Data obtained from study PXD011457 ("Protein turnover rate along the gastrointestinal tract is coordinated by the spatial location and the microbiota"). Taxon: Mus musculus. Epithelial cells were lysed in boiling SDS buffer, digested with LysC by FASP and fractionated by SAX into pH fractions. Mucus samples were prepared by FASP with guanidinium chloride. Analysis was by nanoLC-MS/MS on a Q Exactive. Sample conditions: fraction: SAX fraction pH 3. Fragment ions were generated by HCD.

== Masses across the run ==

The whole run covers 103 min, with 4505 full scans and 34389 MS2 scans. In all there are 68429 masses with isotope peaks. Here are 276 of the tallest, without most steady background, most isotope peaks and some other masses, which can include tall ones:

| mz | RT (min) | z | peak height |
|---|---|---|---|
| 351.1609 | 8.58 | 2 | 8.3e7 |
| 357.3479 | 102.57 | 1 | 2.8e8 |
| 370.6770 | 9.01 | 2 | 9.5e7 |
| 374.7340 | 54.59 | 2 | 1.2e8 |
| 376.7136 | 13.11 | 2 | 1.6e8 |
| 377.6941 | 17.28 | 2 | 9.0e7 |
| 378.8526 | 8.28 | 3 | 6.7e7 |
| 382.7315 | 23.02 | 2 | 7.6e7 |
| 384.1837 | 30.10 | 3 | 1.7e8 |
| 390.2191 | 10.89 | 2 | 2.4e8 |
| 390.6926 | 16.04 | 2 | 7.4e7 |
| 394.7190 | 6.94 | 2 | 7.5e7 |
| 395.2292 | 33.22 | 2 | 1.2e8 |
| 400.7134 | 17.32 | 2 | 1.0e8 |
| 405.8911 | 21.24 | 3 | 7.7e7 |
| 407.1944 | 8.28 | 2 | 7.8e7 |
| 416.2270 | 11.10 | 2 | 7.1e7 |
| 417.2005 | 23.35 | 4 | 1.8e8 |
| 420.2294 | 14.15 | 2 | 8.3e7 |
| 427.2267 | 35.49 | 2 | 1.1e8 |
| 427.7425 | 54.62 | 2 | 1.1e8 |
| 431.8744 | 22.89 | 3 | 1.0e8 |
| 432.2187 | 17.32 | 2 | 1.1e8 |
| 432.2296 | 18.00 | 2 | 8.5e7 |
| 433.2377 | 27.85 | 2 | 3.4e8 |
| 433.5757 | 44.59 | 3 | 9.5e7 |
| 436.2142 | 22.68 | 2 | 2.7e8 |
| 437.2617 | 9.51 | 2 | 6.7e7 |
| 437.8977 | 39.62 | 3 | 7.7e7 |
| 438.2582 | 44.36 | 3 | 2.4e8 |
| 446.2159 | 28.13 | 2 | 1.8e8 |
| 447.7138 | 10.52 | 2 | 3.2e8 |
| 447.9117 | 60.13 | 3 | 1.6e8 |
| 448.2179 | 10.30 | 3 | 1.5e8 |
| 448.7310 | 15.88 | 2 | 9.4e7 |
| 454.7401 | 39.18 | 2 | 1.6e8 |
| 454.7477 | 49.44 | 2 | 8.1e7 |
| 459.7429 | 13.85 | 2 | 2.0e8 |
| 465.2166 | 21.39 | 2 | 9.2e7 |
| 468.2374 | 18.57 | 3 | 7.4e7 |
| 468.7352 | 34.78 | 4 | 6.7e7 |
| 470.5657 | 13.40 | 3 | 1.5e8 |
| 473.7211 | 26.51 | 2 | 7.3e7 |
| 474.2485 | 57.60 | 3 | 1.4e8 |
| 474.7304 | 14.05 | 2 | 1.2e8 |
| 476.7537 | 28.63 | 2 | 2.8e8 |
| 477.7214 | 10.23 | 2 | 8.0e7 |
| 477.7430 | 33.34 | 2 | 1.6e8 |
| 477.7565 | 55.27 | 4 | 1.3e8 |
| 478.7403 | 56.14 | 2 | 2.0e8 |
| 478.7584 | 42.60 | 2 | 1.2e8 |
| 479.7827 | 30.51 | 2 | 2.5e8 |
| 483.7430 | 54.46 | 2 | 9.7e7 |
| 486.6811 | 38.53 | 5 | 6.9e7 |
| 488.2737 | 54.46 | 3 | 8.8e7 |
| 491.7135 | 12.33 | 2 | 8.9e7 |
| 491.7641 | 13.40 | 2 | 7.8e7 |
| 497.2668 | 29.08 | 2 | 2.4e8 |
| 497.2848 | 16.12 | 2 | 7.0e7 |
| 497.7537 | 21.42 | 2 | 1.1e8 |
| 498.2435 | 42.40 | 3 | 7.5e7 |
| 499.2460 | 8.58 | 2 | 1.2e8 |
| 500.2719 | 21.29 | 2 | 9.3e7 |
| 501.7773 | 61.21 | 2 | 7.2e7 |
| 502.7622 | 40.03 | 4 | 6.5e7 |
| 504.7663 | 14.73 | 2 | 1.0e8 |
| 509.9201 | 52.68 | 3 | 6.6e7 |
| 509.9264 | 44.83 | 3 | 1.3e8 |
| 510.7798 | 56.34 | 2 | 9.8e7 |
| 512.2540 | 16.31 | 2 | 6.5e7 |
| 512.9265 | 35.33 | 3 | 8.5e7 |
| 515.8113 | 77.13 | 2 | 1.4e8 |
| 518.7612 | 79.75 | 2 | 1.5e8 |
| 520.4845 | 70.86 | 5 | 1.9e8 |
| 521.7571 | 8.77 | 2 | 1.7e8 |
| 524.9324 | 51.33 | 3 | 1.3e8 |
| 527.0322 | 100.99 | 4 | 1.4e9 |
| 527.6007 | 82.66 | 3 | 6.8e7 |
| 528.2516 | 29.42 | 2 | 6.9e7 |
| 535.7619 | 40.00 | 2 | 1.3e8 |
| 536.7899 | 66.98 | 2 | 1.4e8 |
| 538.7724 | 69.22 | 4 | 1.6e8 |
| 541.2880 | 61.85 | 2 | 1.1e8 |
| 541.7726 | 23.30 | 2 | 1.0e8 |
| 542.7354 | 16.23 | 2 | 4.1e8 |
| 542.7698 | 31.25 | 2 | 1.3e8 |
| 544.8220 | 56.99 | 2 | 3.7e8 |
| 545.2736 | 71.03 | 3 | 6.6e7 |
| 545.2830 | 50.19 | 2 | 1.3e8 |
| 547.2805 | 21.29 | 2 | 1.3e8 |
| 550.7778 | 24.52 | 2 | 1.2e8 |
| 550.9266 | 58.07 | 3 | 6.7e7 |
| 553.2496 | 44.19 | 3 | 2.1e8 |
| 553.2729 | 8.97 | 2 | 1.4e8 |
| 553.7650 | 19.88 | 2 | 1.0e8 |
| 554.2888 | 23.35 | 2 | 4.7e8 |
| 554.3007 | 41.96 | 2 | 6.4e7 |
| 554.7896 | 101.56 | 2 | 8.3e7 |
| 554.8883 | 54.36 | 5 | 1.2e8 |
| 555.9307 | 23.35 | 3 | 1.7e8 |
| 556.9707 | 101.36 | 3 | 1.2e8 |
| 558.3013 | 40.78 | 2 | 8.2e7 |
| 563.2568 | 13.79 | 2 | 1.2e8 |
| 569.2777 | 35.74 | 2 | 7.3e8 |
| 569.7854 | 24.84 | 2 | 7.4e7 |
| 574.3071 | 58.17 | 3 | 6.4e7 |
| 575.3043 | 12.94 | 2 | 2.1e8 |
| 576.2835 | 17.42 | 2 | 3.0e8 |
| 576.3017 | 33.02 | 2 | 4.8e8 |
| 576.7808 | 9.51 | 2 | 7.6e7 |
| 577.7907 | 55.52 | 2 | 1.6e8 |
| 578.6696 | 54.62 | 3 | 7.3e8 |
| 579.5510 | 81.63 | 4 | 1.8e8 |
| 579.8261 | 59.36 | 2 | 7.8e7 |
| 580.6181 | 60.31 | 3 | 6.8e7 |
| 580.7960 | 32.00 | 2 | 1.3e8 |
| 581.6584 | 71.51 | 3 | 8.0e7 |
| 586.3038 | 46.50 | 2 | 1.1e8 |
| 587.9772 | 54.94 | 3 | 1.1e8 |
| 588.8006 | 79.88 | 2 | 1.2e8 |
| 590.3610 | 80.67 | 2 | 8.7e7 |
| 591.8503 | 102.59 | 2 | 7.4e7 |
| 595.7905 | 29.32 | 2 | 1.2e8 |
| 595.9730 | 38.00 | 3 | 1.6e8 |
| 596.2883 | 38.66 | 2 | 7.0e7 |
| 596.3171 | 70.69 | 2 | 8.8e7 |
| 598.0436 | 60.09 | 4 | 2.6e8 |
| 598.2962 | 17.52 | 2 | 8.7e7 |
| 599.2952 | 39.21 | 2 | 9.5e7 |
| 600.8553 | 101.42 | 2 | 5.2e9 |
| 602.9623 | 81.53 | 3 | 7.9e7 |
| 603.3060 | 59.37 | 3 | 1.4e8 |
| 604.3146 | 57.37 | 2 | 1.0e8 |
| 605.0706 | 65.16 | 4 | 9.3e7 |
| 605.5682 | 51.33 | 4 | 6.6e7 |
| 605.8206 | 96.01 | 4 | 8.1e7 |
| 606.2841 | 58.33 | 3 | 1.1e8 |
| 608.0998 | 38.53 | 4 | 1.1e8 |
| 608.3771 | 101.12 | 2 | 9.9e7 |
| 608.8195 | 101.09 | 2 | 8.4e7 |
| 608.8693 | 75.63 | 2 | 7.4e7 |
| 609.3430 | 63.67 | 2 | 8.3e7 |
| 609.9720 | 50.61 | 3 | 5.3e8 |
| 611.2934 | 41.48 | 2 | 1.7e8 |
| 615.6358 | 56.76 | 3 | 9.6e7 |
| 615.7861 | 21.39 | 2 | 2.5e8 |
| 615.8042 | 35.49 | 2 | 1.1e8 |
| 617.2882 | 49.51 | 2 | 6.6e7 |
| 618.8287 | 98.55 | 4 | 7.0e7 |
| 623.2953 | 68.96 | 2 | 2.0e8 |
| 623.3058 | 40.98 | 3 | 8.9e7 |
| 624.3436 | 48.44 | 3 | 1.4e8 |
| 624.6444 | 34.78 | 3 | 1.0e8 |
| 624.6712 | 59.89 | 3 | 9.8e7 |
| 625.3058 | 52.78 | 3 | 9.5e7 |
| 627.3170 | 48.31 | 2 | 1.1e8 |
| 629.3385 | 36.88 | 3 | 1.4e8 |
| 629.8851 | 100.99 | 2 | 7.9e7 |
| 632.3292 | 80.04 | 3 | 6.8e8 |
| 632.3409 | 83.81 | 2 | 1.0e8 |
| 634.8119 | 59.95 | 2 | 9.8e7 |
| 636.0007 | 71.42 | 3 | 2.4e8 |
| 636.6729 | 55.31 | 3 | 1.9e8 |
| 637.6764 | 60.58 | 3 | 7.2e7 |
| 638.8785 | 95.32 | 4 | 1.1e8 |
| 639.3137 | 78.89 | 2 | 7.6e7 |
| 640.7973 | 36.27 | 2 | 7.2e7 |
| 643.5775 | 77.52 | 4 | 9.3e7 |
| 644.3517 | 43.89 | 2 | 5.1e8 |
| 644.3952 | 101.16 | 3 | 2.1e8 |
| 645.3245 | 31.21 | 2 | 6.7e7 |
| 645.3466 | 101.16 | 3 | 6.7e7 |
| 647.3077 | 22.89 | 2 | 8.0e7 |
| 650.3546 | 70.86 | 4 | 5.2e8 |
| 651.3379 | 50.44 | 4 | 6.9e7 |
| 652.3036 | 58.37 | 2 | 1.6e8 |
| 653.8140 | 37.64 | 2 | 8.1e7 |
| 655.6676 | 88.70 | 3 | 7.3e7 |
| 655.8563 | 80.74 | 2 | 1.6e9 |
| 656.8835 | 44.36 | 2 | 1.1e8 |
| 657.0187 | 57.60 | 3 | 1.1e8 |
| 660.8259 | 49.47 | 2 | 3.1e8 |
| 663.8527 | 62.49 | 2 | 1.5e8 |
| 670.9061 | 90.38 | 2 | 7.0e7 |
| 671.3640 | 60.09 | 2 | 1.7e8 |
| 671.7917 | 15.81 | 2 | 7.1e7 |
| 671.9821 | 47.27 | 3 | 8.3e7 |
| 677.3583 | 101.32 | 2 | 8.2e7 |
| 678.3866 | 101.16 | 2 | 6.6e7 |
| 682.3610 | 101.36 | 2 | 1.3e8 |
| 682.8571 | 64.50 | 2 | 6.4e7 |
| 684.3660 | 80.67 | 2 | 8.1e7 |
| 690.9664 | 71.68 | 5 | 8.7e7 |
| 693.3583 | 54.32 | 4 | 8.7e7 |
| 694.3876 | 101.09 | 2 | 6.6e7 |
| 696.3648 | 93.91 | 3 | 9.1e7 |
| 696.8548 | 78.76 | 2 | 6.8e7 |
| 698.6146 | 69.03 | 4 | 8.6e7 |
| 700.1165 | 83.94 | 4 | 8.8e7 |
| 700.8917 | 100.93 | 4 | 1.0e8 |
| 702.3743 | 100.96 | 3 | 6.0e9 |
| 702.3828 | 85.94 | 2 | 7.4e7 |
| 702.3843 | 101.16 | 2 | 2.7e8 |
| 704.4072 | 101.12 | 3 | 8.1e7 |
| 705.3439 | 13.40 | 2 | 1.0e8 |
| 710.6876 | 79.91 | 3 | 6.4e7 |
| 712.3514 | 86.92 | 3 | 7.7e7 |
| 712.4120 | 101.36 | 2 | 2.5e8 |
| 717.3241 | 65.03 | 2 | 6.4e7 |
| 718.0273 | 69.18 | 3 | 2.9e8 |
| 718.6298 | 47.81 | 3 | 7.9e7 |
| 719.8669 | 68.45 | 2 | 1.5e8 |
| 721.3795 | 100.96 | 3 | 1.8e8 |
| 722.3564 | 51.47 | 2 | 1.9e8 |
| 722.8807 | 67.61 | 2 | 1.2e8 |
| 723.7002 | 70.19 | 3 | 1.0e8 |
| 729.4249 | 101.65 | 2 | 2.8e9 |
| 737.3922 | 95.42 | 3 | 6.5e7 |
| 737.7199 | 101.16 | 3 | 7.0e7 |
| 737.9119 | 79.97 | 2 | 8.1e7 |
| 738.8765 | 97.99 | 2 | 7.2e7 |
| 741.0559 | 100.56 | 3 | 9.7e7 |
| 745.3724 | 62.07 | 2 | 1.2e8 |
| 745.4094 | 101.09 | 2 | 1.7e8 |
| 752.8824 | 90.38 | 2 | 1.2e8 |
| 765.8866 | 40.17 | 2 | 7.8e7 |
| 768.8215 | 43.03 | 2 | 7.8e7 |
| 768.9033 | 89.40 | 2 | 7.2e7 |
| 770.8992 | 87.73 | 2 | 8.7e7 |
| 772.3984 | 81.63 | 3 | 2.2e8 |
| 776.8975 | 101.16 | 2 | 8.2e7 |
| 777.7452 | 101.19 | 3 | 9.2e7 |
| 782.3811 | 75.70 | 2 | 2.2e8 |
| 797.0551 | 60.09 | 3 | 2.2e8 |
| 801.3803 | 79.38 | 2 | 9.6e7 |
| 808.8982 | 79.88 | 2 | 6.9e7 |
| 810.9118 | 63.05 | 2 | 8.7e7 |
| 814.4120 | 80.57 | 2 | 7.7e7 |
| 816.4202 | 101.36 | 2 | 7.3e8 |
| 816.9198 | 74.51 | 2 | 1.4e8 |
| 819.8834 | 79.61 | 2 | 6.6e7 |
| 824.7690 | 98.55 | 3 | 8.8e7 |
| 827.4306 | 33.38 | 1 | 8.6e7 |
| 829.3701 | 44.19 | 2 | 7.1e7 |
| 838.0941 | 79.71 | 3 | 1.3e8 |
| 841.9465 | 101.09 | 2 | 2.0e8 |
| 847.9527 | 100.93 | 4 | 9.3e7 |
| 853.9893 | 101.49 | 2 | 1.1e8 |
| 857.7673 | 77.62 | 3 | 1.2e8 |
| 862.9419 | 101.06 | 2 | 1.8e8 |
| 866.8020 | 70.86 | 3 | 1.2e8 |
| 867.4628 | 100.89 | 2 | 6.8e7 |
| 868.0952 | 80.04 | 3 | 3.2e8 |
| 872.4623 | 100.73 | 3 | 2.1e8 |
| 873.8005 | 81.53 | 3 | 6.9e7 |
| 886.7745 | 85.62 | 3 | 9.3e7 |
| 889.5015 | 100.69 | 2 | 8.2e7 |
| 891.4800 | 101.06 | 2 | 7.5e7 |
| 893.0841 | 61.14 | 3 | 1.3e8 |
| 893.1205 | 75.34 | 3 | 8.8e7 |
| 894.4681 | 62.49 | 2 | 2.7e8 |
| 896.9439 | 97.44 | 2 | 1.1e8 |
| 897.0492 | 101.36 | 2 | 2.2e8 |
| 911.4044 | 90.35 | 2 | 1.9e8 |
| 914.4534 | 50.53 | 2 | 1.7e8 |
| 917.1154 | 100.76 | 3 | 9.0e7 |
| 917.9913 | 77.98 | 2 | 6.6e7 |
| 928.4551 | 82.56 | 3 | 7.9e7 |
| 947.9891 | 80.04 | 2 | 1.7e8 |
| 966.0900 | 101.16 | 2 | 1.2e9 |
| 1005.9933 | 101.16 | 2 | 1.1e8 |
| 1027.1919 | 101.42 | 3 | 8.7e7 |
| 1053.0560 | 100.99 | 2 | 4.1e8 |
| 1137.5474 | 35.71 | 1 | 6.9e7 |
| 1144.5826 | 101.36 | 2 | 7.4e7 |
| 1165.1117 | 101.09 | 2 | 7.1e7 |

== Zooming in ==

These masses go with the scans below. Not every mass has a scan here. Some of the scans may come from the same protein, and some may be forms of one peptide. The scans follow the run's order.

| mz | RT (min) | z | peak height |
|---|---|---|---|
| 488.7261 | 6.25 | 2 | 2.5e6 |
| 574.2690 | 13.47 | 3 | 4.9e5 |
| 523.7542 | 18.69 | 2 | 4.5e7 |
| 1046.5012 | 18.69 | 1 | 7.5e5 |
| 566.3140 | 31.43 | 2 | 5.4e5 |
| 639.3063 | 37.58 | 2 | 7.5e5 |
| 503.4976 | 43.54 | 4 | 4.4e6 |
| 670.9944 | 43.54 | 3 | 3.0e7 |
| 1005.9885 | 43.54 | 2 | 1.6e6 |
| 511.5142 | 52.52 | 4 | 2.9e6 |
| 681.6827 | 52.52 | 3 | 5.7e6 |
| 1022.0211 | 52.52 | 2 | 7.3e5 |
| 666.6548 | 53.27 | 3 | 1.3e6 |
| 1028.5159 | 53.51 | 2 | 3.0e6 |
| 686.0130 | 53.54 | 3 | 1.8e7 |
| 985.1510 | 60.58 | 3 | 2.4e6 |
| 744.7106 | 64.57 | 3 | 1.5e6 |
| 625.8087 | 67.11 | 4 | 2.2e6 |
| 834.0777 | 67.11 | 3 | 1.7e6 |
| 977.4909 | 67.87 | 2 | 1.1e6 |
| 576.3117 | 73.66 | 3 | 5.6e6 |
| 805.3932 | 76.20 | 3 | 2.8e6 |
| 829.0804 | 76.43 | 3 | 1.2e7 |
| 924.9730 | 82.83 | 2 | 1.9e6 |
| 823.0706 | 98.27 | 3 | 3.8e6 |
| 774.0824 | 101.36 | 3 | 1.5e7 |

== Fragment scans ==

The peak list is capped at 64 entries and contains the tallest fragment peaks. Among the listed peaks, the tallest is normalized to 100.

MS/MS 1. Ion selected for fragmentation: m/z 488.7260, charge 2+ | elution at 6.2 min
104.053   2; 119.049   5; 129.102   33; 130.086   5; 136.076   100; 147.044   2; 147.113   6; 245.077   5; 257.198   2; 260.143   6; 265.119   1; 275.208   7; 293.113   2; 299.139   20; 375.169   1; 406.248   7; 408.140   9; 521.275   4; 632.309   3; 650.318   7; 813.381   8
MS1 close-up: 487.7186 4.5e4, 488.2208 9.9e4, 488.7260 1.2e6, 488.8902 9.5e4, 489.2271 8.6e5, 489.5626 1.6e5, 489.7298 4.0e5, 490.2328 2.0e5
Rank 1: YYEDMKK (confidence 99%)
From: Lipid droplet-associated hydrolase (Ldah, Q8BVA5) (or a close relative)
Fragment annotation:
  147.113 y(1)
  275.208 y(2)
  406.248 y(3)
  521.275 y(4)
  650.318 y(5)
  813.381 y(6)
  129.102 y(1)-H2O
  130.086 y(1)-NH3
  257.198 y(2)-H2O
  632.309 y(5)-H2O
  299.139 a(2)
  245.077 ED internal
  260.143 MK internal
  265.119 YE-CO internal
  293.113 YE internal
  375.169 DMK internal
  408.140 YED internal
  104.053 imm(M)
  136.076 imm(Y)

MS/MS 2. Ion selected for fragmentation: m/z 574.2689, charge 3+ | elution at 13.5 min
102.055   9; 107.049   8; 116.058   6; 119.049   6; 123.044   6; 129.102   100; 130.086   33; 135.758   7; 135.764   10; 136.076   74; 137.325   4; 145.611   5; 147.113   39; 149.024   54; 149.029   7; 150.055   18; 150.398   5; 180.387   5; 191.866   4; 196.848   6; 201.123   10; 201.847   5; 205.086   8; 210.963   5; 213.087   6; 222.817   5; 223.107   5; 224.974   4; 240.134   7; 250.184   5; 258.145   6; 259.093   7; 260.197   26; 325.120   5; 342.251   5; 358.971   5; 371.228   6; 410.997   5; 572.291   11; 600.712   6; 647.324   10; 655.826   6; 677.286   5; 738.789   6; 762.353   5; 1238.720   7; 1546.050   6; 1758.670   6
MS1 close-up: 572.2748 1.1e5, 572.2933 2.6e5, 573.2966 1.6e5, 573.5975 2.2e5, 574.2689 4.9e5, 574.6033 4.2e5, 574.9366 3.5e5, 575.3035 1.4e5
Rank 1: not identified

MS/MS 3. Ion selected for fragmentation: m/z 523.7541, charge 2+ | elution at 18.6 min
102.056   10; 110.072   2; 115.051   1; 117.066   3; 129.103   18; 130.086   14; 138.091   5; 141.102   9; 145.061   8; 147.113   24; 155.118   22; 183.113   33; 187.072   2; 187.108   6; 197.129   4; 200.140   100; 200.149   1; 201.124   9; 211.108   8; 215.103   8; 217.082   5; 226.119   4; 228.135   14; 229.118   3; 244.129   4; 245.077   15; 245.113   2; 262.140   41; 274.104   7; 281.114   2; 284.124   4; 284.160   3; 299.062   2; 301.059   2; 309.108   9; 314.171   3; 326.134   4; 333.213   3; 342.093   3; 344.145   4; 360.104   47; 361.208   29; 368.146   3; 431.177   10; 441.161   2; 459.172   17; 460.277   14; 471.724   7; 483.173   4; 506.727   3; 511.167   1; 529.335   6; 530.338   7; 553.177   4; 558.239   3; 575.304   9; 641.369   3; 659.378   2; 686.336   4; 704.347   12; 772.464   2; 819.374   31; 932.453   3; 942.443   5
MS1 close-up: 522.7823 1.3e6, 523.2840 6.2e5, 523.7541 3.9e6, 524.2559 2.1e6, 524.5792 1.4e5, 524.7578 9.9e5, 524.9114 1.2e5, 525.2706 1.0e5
Rank 1: NLDEDVVDK (confidence 99%)
From: Sulfotransferase 1C2 (Sult1c2, Q9D939)
Fragment annotation:
  147.113 y(1)
  262.140 y(2)
  361.208 y(3)
  460.277 y(4)
  575.304 y(5)
  704.347 y(6)
  819.374 y(7)
  932.453 y(8)
  228.135 b(2)
  129.103 y(1)-H2O
  130.086 y(1)-NH3
  244.129 y(2)-H2O
  245.113 y(2)-NH3
  686.336 y(6)-H2O
  211.108 b(2)-NH3
  326.134 b(3)-NH3
  200.140 a(2)
  187.108 DV-CO internal
  201.124 LD-CO internal
  215.103 DV internal
  217.082 DE-CO internal
  229.118 LD internal
  245.077 DE internal
  314.171 DVV internal
  342.093 DED-H2O internal
  344.145 EDV internal
  360.104 DED internal
  459.172 DEDV internal
  102.056 imm(E)

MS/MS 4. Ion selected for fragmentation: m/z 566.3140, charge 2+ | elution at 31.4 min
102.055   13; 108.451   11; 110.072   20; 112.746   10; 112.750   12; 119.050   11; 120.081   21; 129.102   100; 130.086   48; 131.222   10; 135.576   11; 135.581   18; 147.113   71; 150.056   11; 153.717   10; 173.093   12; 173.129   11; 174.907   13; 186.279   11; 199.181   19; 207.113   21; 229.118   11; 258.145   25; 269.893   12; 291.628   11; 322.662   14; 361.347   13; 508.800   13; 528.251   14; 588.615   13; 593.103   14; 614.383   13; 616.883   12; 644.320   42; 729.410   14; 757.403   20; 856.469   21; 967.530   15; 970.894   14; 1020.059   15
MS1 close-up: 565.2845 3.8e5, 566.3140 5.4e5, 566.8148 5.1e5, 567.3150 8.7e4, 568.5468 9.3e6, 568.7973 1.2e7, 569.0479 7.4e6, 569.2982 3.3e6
Rank 1: DIRVC[Carbamidomethyl]LVEK (confidence 99%)
From: Electron transfer flavoprotein-ubiquinone oxidoreductase, mitochondrial (Etfdh, Q921G7)
Fragment annotation:
  147.113 y(1)
  508.800 y(8) 2+
  229.118 b(2)
  644.320 b(5)
  322.662 b(5) 2+
  757.403 b(6)
  856.469 b(7)
  129.102 y(1)-H2O
  130.086 y(1)-NH3
  258.145 y(2)-H2O
  729.410 a(6)
  102.055 imm(E)

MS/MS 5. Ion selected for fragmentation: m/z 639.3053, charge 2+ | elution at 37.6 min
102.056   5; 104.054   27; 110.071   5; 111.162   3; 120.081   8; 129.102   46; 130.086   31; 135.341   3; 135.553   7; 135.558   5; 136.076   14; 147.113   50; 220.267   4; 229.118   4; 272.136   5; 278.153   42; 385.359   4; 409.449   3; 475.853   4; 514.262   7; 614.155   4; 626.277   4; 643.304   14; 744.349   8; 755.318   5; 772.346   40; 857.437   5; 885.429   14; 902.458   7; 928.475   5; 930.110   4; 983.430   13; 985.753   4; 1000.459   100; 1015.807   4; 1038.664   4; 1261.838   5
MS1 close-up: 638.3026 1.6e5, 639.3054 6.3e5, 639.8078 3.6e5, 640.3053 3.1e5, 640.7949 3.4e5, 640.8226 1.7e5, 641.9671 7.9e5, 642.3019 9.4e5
Rank 1: RDLEEELDMK (confidence 99%)
From: Unconventional myosin-Va (Myo5c, E9Q1F5)
Fragment annotation:
  147.113 y(1)
  278.153 y(2)
  272.136 b(2)
  514.262 b(4)
  643.304 b(5)
  772.346 b(6)
  885.429 b(7)
  1000.459 b(8)
  129.102 y(1)-H2O
  130.086 y(1)-NH3
  626.277 b(5)-NH3
  755.318 b(6)-NH3
  983.430 b(8)-NH3
  744.349 a(6)
  857.437 a(7)
  229.118 DL internal
  102.056 imm(E)
  104.054 imm(M)

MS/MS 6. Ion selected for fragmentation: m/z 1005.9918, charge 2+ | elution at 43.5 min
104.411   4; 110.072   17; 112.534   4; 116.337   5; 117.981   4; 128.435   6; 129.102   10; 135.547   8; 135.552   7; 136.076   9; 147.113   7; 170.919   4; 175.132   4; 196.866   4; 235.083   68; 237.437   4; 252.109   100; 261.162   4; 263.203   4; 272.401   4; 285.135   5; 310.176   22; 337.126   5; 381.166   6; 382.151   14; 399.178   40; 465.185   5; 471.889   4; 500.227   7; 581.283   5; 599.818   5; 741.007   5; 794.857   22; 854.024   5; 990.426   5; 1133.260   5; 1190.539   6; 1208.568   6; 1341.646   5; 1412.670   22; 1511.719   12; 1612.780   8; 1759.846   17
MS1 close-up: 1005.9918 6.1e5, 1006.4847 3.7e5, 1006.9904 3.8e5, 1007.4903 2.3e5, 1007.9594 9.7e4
Rank 1: NHFTVAQNERFDEIYK (confidence 99%)
From: Sulfotransferase 1C2 (Sult1c2, Q9D939)
Fragment annotation:
  147.113 y(1)
  310.176 y(2)
  1341.646 y(10)
  1412.670 y(11)
  1511.719 y(12)
  1612.780 y(13)
  1759.846 y(14)
  252.109 b(2)
  399.178 b(3)
  500.227 b(4)
  794.857 b(13) 2+
  129.102 y(1)-H2O
  235.083 b(2)-NH3
  381.166 b(3)-H2O
  382.151 b(3)-NH3
  581.283 b(5)-H2O
  285.135 HF internal
  110.072 imm(H)
  136.076 imm(Y)

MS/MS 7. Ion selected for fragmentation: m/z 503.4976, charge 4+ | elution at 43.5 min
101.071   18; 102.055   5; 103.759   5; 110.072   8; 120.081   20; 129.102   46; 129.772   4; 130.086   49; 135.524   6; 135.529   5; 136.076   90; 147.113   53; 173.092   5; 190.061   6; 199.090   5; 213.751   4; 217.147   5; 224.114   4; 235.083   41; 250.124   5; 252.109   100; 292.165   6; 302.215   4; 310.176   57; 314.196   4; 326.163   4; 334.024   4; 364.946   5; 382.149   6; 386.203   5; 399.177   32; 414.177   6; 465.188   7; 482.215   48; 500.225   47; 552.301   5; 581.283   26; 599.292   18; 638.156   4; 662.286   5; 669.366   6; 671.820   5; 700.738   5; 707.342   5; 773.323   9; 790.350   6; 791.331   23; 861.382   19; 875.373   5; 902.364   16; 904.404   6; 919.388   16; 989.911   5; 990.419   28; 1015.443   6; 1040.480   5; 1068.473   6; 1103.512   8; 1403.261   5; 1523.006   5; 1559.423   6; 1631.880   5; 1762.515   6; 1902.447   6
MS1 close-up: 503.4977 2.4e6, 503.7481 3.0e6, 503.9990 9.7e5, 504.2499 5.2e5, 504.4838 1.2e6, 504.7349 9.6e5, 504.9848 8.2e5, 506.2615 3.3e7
The same neutral mass as scan 6, at another charge and at about the same time. Recurring here: that scan's b(2), b(3), b(4), y(1) and y(2).
Rank 1: NHFTVAQNERFDEIYK (confidence 90%)
From: Sulfotransferase 1C2 (Sult1c2, Q9D939)
Fragment annotation:
  147.113 y(1)
  310.176 y(2)
  552.301 y(4)
  252.109 b(2)
  399.177 b(3)
  500.225 b(4)
  599.292 b(5)
  129.102 y(1)-H2O
  130.086 y(1)-NH3
  292.165 y(2)-H2O
  235.083 b(2)-NH3
  382.149 b(3)-NH3
  482.215 b(4)-H2O
  581.283 b(5)-H2O
  224.114 a(2)
  101.071 imm(Q)
  102.055 imm(E)
  110.072 imm(H)
  120.081 imm(F)
  136.076 imm(Y)

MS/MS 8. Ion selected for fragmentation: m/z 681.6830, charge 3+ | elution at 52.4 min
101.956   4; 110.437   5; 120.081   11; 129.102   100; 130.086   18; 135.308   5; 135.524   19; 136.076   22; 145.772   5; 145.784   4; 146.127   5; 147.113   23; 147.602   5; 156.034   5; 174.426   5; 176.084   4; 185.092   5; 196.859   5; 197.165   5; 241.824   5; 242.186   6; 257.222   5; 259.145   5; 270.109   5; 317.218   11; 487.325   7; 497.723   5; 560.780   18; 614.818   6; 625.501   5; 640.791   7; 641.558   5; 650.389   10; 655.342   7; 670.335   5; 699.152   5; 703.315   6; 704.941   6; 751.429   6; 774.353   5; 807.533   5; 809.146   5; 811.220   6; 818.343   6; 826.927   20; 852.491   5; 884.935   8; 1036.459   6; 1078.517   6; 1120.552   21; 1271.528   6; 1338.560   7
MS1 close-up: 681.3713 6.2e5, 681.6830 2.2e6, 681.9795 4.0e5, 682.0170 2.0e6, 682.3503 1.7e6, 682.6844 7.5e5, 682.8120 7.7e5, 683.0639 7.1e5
Rank 1: KFDLRASC[Carbamidomethyl]DAQTYGIGLK (confidence 90%)
From: Electron transfer flavoprotein-ubiquinone oxidoreductase, mitochondrial (Etfdh, Q921G7)
Fragment annotation:
  147.113 y(1)
  317.218 y(3)
  487.325 y(5)
  650.389 y(6)
  751.429 y(7)
  826.927 y(15) 2+
  129.102 y(1)-H2O
  130.086 y(1)-NH3
  242.186 y(2)-H2O
  259.145 b(2)-NH3
  120.081 imm(F)
  136.076 imm(Y)

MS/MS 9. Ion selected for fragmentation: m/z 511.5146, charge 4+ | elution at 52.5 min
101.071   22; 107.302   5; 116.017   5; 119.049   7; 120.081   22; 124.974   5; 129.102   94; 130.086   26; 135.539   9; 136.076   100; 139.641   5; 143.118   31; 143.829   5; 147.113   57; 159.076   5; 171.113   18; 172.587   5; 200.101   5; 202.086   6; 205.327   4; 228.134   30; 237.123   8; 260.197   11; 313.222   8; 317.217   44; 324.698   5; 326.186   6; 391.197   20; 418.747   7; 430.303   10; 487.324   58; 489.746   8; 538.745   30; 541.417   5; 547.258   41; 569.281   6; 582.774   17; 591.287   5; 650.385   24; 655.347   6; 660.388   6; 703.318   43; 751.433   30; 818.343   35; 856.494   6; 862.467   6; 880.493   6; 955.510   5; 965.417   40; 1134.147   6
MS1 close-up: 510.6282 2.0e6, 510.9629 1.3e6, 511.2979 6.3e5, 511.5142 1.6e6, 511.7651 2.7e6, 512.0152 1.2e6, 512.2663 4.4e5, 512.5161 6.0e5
Same neutral mass as scan 8, in a different charge state and at about the same time. The peaks in common include that scan's y(1), y(3), y(5), y(6) and y(7).
Rank 1: KFDLRASC[Carbamidomethyl]DAQTYGIGLK (confidence 99%)
From: Electron transfer flavoprotein-ubiquinone oxidoreductase, mitochondrial (Etfdh, Q921G7)
Fragment annotation:
  147.113 y(1)
  260.197 y(2)
  317.217 y(3)
  430.303 y(4)
  487.324 y(5)
  650.385 y(6)
  751.433 y(7)
  391.197 b(3)
  660.388 b(5)
  489.746 b(8) 2+
  547.258 b(9) 2+
  582.774 b(10) 2+
  129.102 y(1)-H2O
  130.086 y(1)-NH3
  862.467 y(8)-NH3
  538.745 b(9)-NH3 2+
  143.118 GI-CO internal
  159.076 AS internal
  171.113 GI internal
  200.101 AQ internal
  228.134 GIG internal
  101.071 imm(Q)
  120.081 imm(F)
  136.076 imm(Y)

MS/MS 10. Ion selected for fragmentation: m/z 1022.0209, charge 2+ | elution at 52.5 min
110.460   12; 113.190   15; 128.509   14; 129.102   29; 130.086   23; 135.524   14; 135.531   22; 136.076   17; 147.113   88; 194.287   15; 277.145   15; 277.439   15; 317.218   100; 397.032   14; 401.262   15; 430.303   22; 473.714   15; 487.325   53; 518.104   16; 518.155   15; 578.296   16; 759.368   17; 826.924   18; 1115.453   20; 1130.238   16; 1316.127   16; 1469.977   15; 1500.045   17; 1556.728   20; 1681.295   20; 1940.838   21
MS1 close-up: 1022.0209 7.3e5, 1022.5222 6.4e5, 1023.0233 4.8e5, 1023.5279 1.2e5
Same neutral mass as scan 8, in a different charge state and at about the same time. Shared peaks include scan 8's y(1), y(3), y(5) and y(15) 2+.
Rank 1: KFDLRASC[Carbamidomethyl]DAQTYGIGLK (confidence 90%)
From: Electron transfer flavoprotein-ubiquinone oxidoreductase, mitochondrial (Etfdh, Q921G7)
Fragment annotation:
  147.113 y(1)
  317.218 y(3)
  430.303 y(4)
  487.325 y(5)
  826.924 y(15) 2+
  1556.728 b(13)
  129.102 y(1)-H2O
  130.086 y(1)-NH3
  136.076 imm(Y)

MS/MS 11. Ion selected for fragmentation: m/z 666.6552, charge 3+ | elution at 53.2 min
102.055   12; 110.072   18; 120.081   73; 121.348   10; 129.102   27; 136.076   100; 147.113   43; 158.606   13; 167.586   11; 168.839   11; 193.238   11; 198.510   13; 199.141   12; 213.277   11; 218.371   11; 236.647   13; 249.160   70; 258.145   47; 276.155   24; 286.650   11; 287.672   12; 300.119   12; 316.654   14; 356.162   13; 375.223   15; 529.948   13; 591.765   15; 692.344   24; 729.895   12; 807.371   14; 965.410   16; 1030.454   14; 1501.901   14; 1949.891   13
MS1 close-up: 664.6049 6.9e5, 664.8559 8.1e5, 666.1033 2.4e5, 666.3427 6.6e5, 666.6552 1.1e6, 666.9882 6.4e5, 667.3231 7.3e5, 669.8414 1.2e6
Rank 1: LYDMDRNGILDSTEVEK (confidence 90%)
From: Diacylglycerol kinase alpha (Dgka, O88673)
Fragment annotation:
  147.113 y(1)
  276.155 y(2)
  375.223 y(3)
  692.344 y(6)
  807.371 y(7)
  965.410 b(8)
  129.102 y(1)-H2O
  258.145 y(2)-H2O
  249.160 a(2)
  102.055 imm(E)
  136.076 imm(Y)

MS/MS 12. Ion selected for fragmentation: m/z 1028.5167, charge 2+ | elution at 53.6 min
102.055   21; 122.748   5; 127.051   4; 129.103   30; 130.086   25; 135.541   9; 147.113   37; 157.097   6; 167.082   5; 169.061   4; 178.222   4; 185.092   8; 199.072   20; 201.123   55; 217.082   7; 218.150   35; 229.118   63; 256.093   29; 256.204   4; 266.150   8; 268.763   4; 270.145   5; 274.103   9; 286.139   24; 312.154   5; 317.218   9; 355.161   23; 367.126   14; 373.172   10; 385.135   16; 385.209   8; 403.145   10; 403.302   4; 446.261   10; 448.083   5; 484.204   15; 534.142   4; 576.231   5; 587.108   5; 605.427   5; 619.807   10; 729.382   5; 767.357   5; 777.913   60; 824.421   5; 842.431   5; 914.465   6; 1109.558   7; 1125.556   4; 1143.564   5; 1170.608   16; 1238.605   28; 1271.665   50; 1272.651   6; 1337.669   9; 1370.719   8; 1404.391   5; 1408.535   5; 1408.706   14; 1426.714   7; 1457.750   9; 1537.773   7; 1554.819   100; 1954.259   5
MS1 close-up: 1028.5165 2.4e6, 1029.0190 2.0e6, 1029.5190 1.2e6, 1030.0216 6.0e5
Rank 1: VEGSEPSVTYYRLEEVAK (confidence 99%)
From: Cytochrome b5 type B (Cyb5b, Q9CQX2)
Fragment annotation:
  147.113 y(1)
  218.150 y(2)
  317.218 y(3)
  446.261 y(4)
  1170.608 y(9)
  1271.665 y(10)
  1370.719 y(11)
  1457.750 y(12)
  729.382 y(12) 2+
  1554.819 y(13)
  777.913 y(13) 2+
  842.431 y(14) 2+
  914.465 y(16) 2+
  229.118 b(2)
  286.139 b(3)
  373.172 b(4)
  129.103 y(1)-H2O
  130.086 y(1)-NH3
  355.161 b(4)-H2O
  484.204 b(5)-H2O
  767.357 b(8)-H2O
  201.123 a(2)
  157.097 PS-CO internal
  167.082 PS-H2O internal
  185.092 PS internal
  199.072 SE-H2O internal
  217.082 SE internal
  256.093 EGS-H2O internal
  274.103 EGS internal
  385.209 PSVT internal
  403.145 EGSE internal
  102.055 imm(E)

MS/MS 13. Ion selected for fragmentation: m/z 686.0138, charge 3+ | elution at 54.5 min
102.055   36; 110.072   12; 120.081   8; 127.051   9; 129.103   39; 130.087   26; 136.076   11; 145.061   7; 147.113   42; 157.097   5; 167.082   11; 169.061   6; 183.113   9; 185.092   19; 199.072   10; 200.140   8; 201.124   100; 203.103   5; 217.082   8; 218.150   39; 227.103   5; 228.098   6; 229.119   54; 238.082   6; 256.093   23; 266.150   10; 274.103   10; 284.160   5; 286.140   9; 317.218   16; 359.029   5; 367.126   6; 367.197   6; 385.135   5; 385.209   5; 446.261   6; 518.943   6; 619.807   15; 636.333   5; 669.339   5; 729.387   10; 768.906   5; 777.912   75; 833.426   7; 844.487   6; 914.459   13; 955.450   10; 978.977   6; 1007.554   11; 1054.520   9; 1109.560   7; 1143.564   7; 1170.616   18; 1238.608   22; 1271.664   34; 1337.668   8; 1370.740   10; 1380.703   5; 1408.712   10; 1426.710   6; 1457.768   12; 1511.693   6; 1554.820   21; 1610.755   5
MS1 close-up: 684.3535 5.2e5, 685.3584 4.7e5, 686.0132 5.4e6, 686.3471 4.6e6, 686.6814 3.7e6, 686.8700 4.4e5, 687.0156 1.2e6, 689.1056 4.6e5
The same neutral mass as scan 12, at another charge. The peaks in common include scan 12's y(9), y(10), y(11), y(12), y(12) 2+, y(13), y(13) 2+ and y(16) 2+.
Rank 1: VEGSEPSVTYYRLEEVAK (confidence 99%)
From: Cytochrome b5 type B (Cyb5b, Q9CQX2)
Fragment annotation:
  147.113 y(1)
  218.150 y(2)
  317.218 y(3)
  446.261 y(4)
  844.487 y(7)
  1007.554 y(8)
  1170.616 y(9)
  1271.664 y(10)
  636.333 y(10) 2+
  1370.740 y(11)
  1457.768 y(12)
  729.387 y(12) 2+
  1554.820 y(13)
  777.912 y(13) 2+
  914.459 y(16) 2+
  978.977 y(17) 2+
  229.119 b(2)
  286.140 b(3)
  129.103 y(1)-H2O
  130.087 y(1)-NH3
  200.140 y(2)-H2O
  768.906 y(13)-H2O 2+
  833.426 y(14)-H2O 2+
  201.124 a(2)
  127.051 GS-H2O internal
  145.061 GS internal
  157.097 PS-CO internal
  167.082 PS-H2O internal
  185.092 PS internal
  199.072 SE-H2O internal
  217.082 SE internal
  227.103 EP internal
  256.093 EGS-H2O internal
  266.150 PSV-H2O internal
  274.103 EGS internal
  284.160 PSV internal
  385.209 PSVT internal
  102.055 imm(E)
  136.076 imm(Y)

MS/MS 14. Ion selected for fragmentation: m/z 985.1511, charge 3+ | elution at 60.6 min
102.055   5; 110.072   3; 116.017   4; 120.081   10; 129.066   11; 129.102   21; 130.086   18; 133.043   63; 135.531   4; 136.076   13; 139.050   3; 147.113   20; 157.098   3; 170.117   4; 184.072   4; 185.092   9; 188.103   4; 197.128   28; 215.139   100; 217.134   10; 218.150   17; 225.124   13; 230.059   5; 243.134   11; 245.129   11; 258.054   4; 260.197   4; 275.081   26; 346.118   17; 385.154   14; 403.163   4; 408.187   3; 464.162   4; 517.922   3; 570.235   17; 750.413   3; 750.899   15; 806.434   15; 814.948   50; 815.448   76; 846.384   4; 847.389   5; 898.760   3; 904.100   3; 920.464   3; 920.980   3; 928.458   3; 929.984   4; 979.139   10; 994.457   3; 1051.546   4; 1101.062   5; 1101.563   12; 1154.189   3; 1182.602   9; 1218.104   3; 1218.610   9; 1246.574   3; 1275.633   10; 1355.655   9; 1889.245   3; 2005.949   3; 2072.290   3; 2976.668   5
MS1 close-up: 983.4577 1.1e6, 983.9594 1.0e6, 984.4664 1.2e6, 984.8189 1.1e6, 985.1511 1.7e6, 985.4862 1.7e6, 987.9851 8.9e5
Rank 1: EIC[Carbamidomethyl]NAYTELN[Deamidated]DPVRQRQLFEEQAK picked at isotope +1 (confidence 50%) / EIC[Carbamidomethyl]NAYTELNDPVRQRQLFEEQ[Deamidated]AK picked at isotope +1 (confidence 15%) / EIC[Carbamidomethyl]NAYTELNDPVRQRQLFEEQAK picked at isotope +2 (confidence 10%) / EIC[Carbamidomethyl]NAYTELNDPVRQRQ[Deamidated]LFEEQAK picked at isotope +1 (confidence 5%)
Either deamidation, or the instrument picked a heavier isotope.
From: Lysine--tRNA ligase (Kars1, Q99MN1), if the peptide is right
Fragment annotation (top candidate):
  147.113 y(1)
  218.150 y(2)
  814.948 y(13) 2+
  1101.563 y(18) 2+
  1218.610 y(20) 2+
  1275.633 y(21) 2+
  1355.655 y(22) 2+
  904.100 y(22) 3+
  243.134 b(2)
  403.163 b(3)
  129.102 y(1)-H2O
  130.086 y(1)-NH3
  806.434 y(13)-NH3 2+
  225.124 b(2)-H2O
  385.154 b(3)-H2O
  570.235 b(5)-H2O
  102.055 a(1)
  215.139 a(2)
  979.139 precursor-NH3 3+
  197.128 PV internal
  275.081 C[Carbamidomethyl]N internal
  346.118 C[Carbamidomethyl]NA internal
  120.081 imm(F)
  133.043 imm(C(cam))
  136.076 imm(Y)
  815.448 y(13) 2+ 13C

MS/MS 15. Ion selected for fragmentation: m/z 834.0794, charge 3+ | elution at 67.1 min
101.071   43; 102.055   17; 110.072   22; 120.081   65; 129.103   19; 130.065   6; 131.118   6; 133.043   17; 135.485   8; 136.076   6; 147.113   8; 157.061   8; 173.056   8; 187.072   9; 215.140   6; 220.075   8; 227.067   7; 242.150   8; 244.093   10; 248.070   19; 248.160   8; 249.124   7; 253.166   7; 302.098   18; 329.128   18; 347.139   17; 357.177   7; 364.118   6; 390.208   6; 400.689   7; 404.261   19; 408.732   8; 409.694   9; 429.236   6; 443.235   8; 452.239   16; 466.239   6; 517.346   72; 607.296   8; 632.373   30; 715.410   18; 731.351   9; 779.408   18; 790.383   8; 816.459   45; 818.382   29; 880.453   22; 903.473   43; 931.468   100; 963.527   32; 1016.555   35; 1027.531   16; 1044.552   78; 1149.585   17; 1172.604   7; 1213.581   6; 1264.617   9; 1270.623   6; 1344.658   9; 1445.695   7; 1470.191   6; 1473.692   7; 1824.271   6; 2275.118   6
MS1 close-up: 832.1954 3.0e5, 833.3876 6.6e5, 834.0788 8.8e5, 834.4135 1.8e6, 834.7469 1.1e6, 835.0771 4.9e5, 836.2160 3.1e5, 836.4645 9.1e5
Rank 1: C[Carbamidomethyl]SVIRDSLLQDGEFTM[Oxidation]DLRTK (confidence 99%)
From: Profilin-1 (Pfn1, P62962)
Fragment annotation:
  147.113 y(1)
  248.160 y(2)
  404.261 y(3)
  517.346 y(4)
  632.373 y(5)
  779.408 y(6)
  390.208 y(6) 2+
  880.453 y(7)
  1027.531 y(8)
  1213.581 y(10)
  607.296 y(10) 2+
  248.070 b(2)
  347.139 b(3)
  731.351 b(6)
  818.382 b(7)
  409.694 b(7) 2+
  931.468 b(8)
  466.239 b(8) 2+
  1044.552 b(9)
  1172.604 b(10)
  1344.658 b(12)
  1473.692 b(13)
  129.103 y(1)-H2O
  715.410 y(6)-CH4SO
  816.459 y(7)-CH4SO
  963.527 y(8)-CH4SO
  1149.585 y(10)-CH4SO
  1264.617 y(11)-CH4SO
  329.128 b(3)-H2O
  357.177 b(6)-H2O 2+
  400.689 b(7)-H2O 2+
  133.043 a(1)
  220.075 a(2)
  790.383 a(7)
  903.473 a(8)
  1016.555 a(9)
  173.056 DG internal
  187.072 GE internal
  242.150 LQ internal
  244.093 QD internal
  249.124 FT internal
  302.098 DGE internal
  364.118 TM[Oxidation]D internal
  429.236 DSLL internal
  101.071 imm(Q)
  102.055 imm(E)
  120.081 imm(F)

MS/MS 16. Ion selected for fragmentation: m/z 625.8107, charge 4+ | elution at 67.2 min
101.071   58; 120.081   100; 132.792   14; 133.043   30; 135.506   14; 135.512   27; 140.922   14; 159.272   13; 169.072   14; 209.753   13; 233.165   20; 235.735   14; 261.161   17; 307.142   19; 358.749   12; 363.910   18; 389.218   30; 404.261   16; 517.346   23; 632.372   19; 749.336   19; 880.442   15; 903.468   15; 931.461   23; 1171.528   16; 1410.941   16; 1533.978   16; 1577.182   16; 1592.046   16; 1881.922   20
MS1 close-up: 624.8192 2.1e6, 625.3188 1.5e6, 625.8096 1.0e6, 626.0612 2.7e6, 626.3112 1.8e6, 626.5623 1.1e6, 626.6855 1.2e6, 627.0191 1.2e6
Same neutral mass as scan 15, at another charge and at about the same time. The peaks in common include that scan's b(8), y(3), y(4), y(5) and y(7).
Rank 1: C[Carbamidomethyl]SVIRDSLLQDGEFTM[Oxidation]DLRTK (confidence 90%)
From: Profilin-1 (Pfn1, P62962)
Fragment annotation:
  404.261 y(3)
  517.346 y(4)
  632.372 y(5)
  880.442 y(7)
  931.461 b(8)
  133.043 a(1)
  903.468 a(8)
  101.071 imm(Q)
  120.081 imm(F)

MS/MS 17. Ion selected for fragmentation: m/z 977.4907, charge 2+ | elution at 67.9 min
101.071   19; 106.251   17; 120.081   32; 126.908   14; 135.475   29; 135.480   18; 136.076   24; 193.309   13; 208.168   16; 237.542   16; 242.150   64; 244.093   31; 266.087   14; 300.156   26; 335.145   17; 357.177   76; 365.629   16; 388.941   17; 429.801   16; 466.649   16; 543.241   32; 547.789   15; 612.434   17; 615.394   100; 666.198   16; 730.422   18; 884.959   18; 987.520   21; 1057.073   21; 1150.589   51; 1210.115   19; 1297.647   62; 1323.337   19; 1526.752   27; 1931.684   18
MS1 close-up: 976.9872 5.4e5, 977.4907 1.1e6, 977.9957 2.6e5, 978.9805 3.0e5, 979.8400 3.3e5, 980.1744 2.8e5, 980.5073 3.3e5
Rank 1: ADIQDIFYQEDQIRAK picked at isotope +1 (confidence 90%)
From: Small ribosomal subunit protein mS23 (Mrps23, Q8VE22)
Fragment annotation:
  615.394 y(5)
  730.422 y(6)
  987.520 y(8)
  1150.589 y(9)
  1297.647 y(10)
  300.156 b(3)
  543.241 b(5)
  357.177 DIQ internal
  101.071 imm(Q)
  120.081 imm(F)
  136.076 imm(Y)

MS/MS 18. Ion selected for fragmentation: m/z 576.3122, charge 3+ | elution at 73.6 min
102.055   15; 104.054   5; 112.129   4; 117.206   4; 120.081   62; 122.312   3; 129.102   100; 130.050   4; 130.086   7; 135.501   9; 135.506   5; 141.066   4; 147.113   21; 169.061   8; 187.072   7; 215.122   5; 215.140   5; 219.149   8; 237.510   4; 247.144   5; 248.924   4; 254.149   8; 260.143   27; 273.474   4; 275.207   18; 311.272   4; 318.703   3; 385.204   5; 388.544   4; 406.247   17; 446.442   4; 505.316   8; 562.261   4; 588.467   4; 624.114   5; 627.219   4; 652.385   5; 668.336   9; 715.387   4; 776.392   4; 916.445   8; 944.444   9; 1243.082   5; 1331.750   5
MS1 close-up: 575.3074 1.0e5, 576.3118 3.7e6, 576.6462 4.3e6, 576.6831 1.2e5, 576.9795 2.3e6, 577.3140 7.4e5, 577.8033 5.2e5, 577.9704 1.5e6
Rank 1: EGLTERFELFVMKK (confidence 90%)
From: Lysine--tRNA ligase (Kars1, Q99MN1)
Fragment annotation:
  147.113 y(1)
  275.207 y(2)
  406.247 y(3)
  505.316 y(4)
  652.385 y(5)
  187.072 b(2)
  129.102 y(1)-H2O
  130.086 y(1)-NH3
  169.061 b(2)-H2O
  668.336 b(6)-H2O
  944.444 b(8)-H2O
  102.055 a(1)
  215.140 LT internal
  219.149 FV-CO internal
  247.144 FV internal
  260.143 MK internal
  562.261 ERFE internal
  104.054 imm(M)
  120.081 imm(F)

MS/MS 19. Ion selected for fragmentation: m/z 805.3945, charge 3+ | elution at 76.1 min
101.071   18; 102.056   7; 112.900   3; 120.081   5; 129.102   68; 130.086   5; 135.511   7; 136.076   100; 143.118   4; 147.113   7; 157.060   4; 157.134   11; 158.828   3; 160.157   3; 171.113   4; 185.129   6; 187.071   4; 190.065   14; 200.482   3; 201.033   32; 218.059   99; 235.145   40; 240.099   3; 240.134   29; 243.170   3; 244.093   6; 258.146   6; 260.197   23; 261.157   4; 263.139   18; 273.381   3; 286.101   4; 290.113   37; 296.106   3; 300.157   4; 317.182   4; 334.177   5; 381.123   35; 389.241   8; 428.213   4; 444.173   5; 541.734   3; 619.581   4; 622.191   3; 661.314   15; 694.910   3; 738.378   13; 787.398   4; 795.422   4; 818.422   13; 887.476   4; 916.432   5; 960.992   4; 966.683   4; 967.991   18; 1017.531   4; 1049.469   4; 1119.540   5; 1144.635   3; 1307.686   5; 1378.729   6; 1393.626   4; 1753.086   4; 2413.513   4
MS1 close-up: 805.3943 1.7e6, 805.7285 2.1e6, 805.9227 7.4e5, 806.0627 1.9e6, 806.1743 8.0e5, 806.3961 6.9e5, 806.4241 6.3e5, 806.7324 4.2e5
Rank 1: GC[Carbamidomethyl]YVALDQEAYTRIQAGEEKL (confidence 99%)
From: Long-chain fatty acid transport protein 4 (Slc27a4, Q91VE0)
Fragment annotation:
  260.197 y(2)
  389.241 y(3)
  887.476 y(8)
  1144.635 y(10)
  1307.686 y(11)
  1378.729 y(12)
  818.422 y(14) 2+
  967.991 y(17) 2+
  1017.531 y(18) 2+
  218.059 b(2)
  381.123 b(3)
  243.170 y(2)-NH3
  190.065 a(2)
  143.118 VA-CO internal
  157.134 AL-CO internal
  171.113 VA internal
  185.129 AL internal
  187.071 GE internal
  235.145 YV-CO internal
  240.134 EK-H2O internal
  244.093 DQ internal
  258.146 EK internal
  263.139 YV internal
  300.157 ALD internal
  334.177 YVA internal
  428.213 ALDQ internal
  444.173 DQEA internal
  101.071 imm(Q)
  102.056 imm(E)
  136.076 imm(Y)

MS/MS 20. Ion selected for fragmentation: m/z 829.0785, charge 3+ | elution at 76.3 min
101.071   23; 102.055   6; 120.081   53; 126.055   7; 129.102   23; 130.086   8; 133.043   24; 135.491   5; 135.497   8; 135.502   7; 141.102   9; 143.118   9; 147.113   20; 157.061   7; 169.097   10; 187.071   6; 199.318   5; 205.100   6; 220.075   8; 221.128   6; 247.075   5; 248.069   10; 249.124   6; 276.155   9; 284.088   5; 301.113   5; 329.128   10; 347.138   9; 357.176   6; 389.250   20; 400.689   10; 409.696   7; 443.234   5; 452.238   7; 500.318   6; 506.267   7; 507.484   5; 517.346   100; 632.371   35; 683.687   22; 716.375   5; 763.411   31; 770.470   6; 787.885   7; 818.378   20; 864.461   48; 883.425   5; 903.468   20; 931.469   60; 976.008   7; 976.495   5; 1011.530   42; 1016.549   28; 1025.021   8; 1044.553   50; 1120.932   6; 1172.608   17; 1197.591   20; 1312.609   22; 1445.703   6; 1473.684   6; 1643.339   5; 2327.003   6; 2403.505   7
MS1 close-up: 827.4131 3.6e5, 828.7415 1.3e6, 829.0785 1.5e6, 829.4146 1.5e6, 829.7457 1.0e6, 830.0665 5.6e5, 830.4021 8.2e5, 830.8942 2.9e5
Rank 1: C[Carbamidomethyl]SVIRDSLLQDGEFTMDLRTK picked at isotope +1 (confidence 99%)
From: Profilin-1 (Pfn1, P62962)
Fragment annotation:
  147.113 y(1)
  517.346 y(4)
  632.371 y(5)
  763.411 y(6)
  864.461 y(7)
  1011.530 y(8)
  506.267 y(8) 2+
  1197.591 y(10)
  1312.609 y(11)
  248.069 b(2)
  347.138 b(3)
  818.378 b(7)
  409.696 b(7) 2+
  931.469 b(8)
  1044.553 b(9)
  1172.608 b(10)
  1473.684 b(13)
  129.102 y(1)-H2O
  130.086 y(1)-NH3
  500.318 y(4)-NH3
  329.128 b(3)-H2O
  357.176 b(6)-H2O 2+
  400.689 b(7)-H2O 2+
  133.043 a(1)
  220.075 a(2)
  903.468 a(8)
  1016.549 a(9)
  1445.703 a(13)
  187.071 GE internal
  221.128 FT-CO internal
  247.075 MD internal
  249.124 FT internal
  301.113 QDG internal
  101.071 imm(Q)
  102.055 imm(E)
  120.081 imm(F)

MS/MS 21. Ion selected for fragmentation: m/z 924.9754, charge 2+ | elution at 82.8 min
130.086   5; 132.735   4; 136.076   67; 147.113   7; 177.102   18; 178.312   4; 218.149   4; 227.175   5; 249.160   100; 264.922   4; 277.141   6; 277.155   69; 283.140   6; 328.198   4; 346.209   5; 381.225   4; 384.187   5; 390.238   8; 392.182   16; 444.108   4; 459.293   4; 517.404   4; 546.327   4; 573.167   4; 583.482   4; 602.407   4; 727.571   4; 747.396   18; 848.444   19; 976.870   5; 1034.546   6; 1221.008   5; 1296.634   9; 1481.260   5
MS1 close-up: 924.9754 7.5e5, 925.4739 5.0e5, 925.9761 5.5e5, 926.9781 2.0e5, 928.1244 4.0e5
Rank 1: YILYDFSVTSNSLQAK (confidence 99%)
From: Sucrase-isomaltase, intestinal (Mgam2-ps, A0A571BDS5)
Fragment annotation:
  147.113 y(1)
  218.149 y(2)
  346.209 y(3)
  459.293 y(4)
  546.327 y(5)
  747.396 y(7)
  848.444 y(8)
  1034.546 y(10)
  1296.634 y(12)
  277.155 b(2)
  390.238 b(3)
  130.086 y(1)-NH3
  328.198 y(3)-H2O
  249.160 a(2)
  227.175 IL internal
  392.182 LYD internal
  136.076 imm(Y)

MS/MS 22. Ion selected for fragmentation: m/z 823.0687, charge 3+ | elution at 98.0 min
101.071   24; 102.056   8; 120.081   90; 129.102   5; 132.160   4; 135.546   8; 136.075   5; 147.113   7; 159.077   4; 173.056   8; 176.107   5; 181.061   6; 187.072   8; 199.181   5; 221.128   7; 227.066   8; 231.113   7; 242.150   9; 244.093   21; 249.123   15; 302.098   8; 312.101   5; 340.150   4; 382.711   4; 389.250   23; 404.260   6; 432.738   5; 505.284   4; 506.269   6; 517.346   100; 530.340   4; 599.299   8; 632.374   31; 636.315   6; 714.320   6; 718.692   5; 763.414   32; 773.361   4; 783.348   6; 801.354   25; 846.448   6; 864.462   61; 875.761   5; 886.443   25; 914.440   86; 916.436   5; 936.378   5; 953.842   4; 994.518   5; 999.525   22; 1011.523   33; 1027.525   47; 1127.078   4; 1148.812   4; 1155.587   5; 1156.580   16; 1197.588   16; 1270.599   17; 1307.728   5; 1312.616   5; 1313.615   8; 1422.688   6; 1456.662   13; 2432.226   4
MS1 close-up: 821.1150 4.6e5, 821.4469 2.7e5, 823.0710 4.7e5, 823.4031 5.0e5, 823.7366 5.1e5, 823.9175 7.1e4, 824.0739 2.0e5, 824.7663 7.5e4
Against scan 16, the neutral mass is about 33.03 Da lighter. Recurring here: that scan's y(3), y(4) and y(5).
Rank 1: C[Pyro-carbamidomethyl]SVIRDSLLQDGEFTMDLRTK (confidence 70%)
From: Profilin-1 (Pfn1, P62962), if the peptide is right
Fragment annotation:
  147.113 y(1)
  404.260 y(3)
  517.346 y(4)
  632.374 y(5)
  763.414 y(6)
  864.462 y(7)
  432.738 y(7) 2+
  1011.523 y(8)
  506.269 y(8) 2+
  1197.588 y(10)
  1312.616 y(11)
  599.299 b(5)
  714.320 b(6)
  801.354 b(7)
  914.440 b(8)
  1027.525 b(9)
  1155.587 b(10)
  1270.599 b(11)
  1456.662 b(13)
  129.102 y(1)-H2O
  846.448 y(7)-H2O
  994.518 y(8)-NH3
  1422.688 y(12)-H2O
  312.101 b(3)-H2O
  783.348 b(7)-H2O
  773.361 a(7)
  886.443 a(8)
  999.525 a(9)
  159.077 GE-CO internal
  173.056 DG internal
  187.072 GE internal
  221.128 FT-CO internal
  231.113 FT-H2O internal
  242.150 LQ internal
  244.093 QD internal
  249.123 FT internal
  302.098 DGE internal
  101.071 imm(Q)
  102.056 imm(E)
  120.081 imm(F)
  1313.615 y(11) 13C

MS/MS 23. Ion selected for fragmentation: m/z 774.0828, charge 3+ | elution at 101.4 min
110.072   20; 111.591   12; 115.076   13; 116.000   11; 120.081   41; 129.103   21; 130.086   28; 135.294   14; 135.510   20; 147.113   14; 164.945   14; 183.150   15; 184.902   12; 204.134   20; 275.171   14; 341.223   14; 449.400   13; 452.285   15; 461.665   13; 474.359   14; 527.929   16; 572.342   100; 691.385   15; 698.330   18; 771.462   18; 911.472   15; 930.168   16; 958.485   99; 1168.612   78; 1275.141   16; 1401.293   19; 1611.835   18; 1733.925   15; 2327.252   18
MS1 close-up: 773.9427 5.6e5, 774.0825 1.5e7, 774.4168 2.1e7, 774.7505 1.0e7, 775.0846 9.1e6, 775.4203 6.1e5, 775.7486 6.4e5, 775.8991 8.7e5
Rank 1: [Gln->pyro-Glu]-QMLGERLFPLIQAMHPSLAGK (confidence 90%)
From: Polyadenylate-binding protein 1 (Pabpc1, P29341)
Fragment annotation:
  147.113 y(1)
  204.134 y(2)
  275.171 y(3)
  572.342 y(6)
  911.472 y(9)
  698.330 b(6)
  958.485 b(8)
  1168.612 b(10)
  1611.835 b(14)
  129.103 y(1)-H2O
  130.086 y(1)-NH3
  691.385 y(7)-H2O
  452.285 PLIQ internal
  110.072 imm(H)
  120.081 imm(F)

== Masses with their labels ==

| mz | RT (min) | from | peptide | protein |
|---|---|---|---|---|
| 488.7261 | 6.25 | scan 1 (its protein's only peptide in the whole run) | YYEDMKK | Ldah (or a close relative) (rests on one peptide) |
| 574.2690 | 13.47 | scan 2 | no label | - |
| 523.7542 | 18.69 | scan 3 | NLDEDVVDK | Sult1c2 |
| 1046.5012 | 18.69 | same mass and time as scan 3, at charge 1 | NLDEDVVDK | Sult1c2 |
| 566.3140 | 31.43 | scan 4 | DIRVC[Carbamidomethyl]LVEK | Etfdh |
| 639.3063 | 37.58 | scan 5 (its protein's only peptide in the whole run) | RDLEEELDMK | Myo5c (rests on one peptide) |
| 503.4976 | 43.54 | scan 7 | NHFTVAQNERFDEIYK | Sult1c2 |
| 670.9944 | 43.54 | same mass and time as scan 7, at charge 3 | NHFTVAQNERFDEIYK | Sult1c2 |
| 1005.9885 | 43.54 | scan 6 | NHFTVAQNERFDEIYK | Sult1c2 |
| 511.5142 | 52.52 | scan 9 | KFDLRASC[Carbamidomethyl]DAQTYGIGLK | Etfdh |
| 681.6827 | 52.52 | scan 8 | KFDLRASC[Carbamidomethyl]DAQTYGIGLK | Etfdh |
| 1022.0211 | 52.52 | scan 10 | KFDLRASC[Carbamidomethyl]DAQTYGIGLK | Etfdh |
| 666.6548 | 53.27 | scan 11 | LYDMDRNGILDSTEVEK | Dgka |
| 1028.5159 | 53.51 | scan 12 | VEGSEPSVTYYRLEEVAK | Cyb5b |
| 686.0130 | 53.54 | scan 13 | VEGSEPSVTYYRLEEVAK | Cyb5b |
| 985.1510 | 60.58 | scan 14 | EIC[Carbamidomethyl]NAYTELN[Deamidated]DPVRQRQLFEEQAK picked at isotope +1 (only a guess) | Kars1, if the peptide is right |
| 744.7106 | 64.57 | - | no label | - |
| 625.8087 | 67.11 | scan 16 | C[Carbamidomethyl]SVIRDSLLQDGEFTM[Oxidation]DLRTK | Pfn1 |
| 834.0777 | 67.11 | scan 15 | C[Carbamidomethyl]SVIRDSLLQDGEFTM[Oxidation]DLRTK | Pfn1 |
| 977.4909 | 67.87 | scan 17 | ADIQDIFYQEDQIRAK picked at isotope +1 | Mrps23 |
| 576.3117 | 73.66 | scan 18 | EGLTERFELFVMKK | Kars1 |
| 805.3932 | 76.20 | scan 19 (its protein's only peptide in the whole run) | GC[Carbamidomethyl]YVALDQEAYTRIQAGEEKL | Slc27a4 (rests on one peptide) |
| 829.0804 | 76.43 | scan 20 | C[Carbamidomethyl]SVIRDSLLQDGEFTMDLRTK picked at isotope +1 | Pfn1 |
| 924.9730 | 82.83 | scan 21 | YILYDFSVTSNSLQAK | Mgam2-ps |
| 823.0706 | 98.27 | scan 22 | C[Pyro-carbamidomethyl]SVIRDSLLQDGEFTMDLRTK (uncertain) | Pfn1, if the peptide is right |
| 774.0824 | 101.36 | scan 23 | [Gln->pyro-Glu]-QMLGERLFPLIQAMHPSLAGK | Pabpc1 |

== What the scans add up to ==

- Scans 3, 6 and 7: 2 peptides of Sulfotransferase 1C2 (Sult1c2, Q9D939). These scans cover residues 215-223 and 267-282 of its 296 residues.
- Scans 4, 8, 9 and 10: 2 peptides of Electron transfer flavoprotein-ubiquinone oxidoreductase, mitochondrial (Etfdh, Q921G7). These scans cover residues 96-104 and 258-275 of its 616 residues.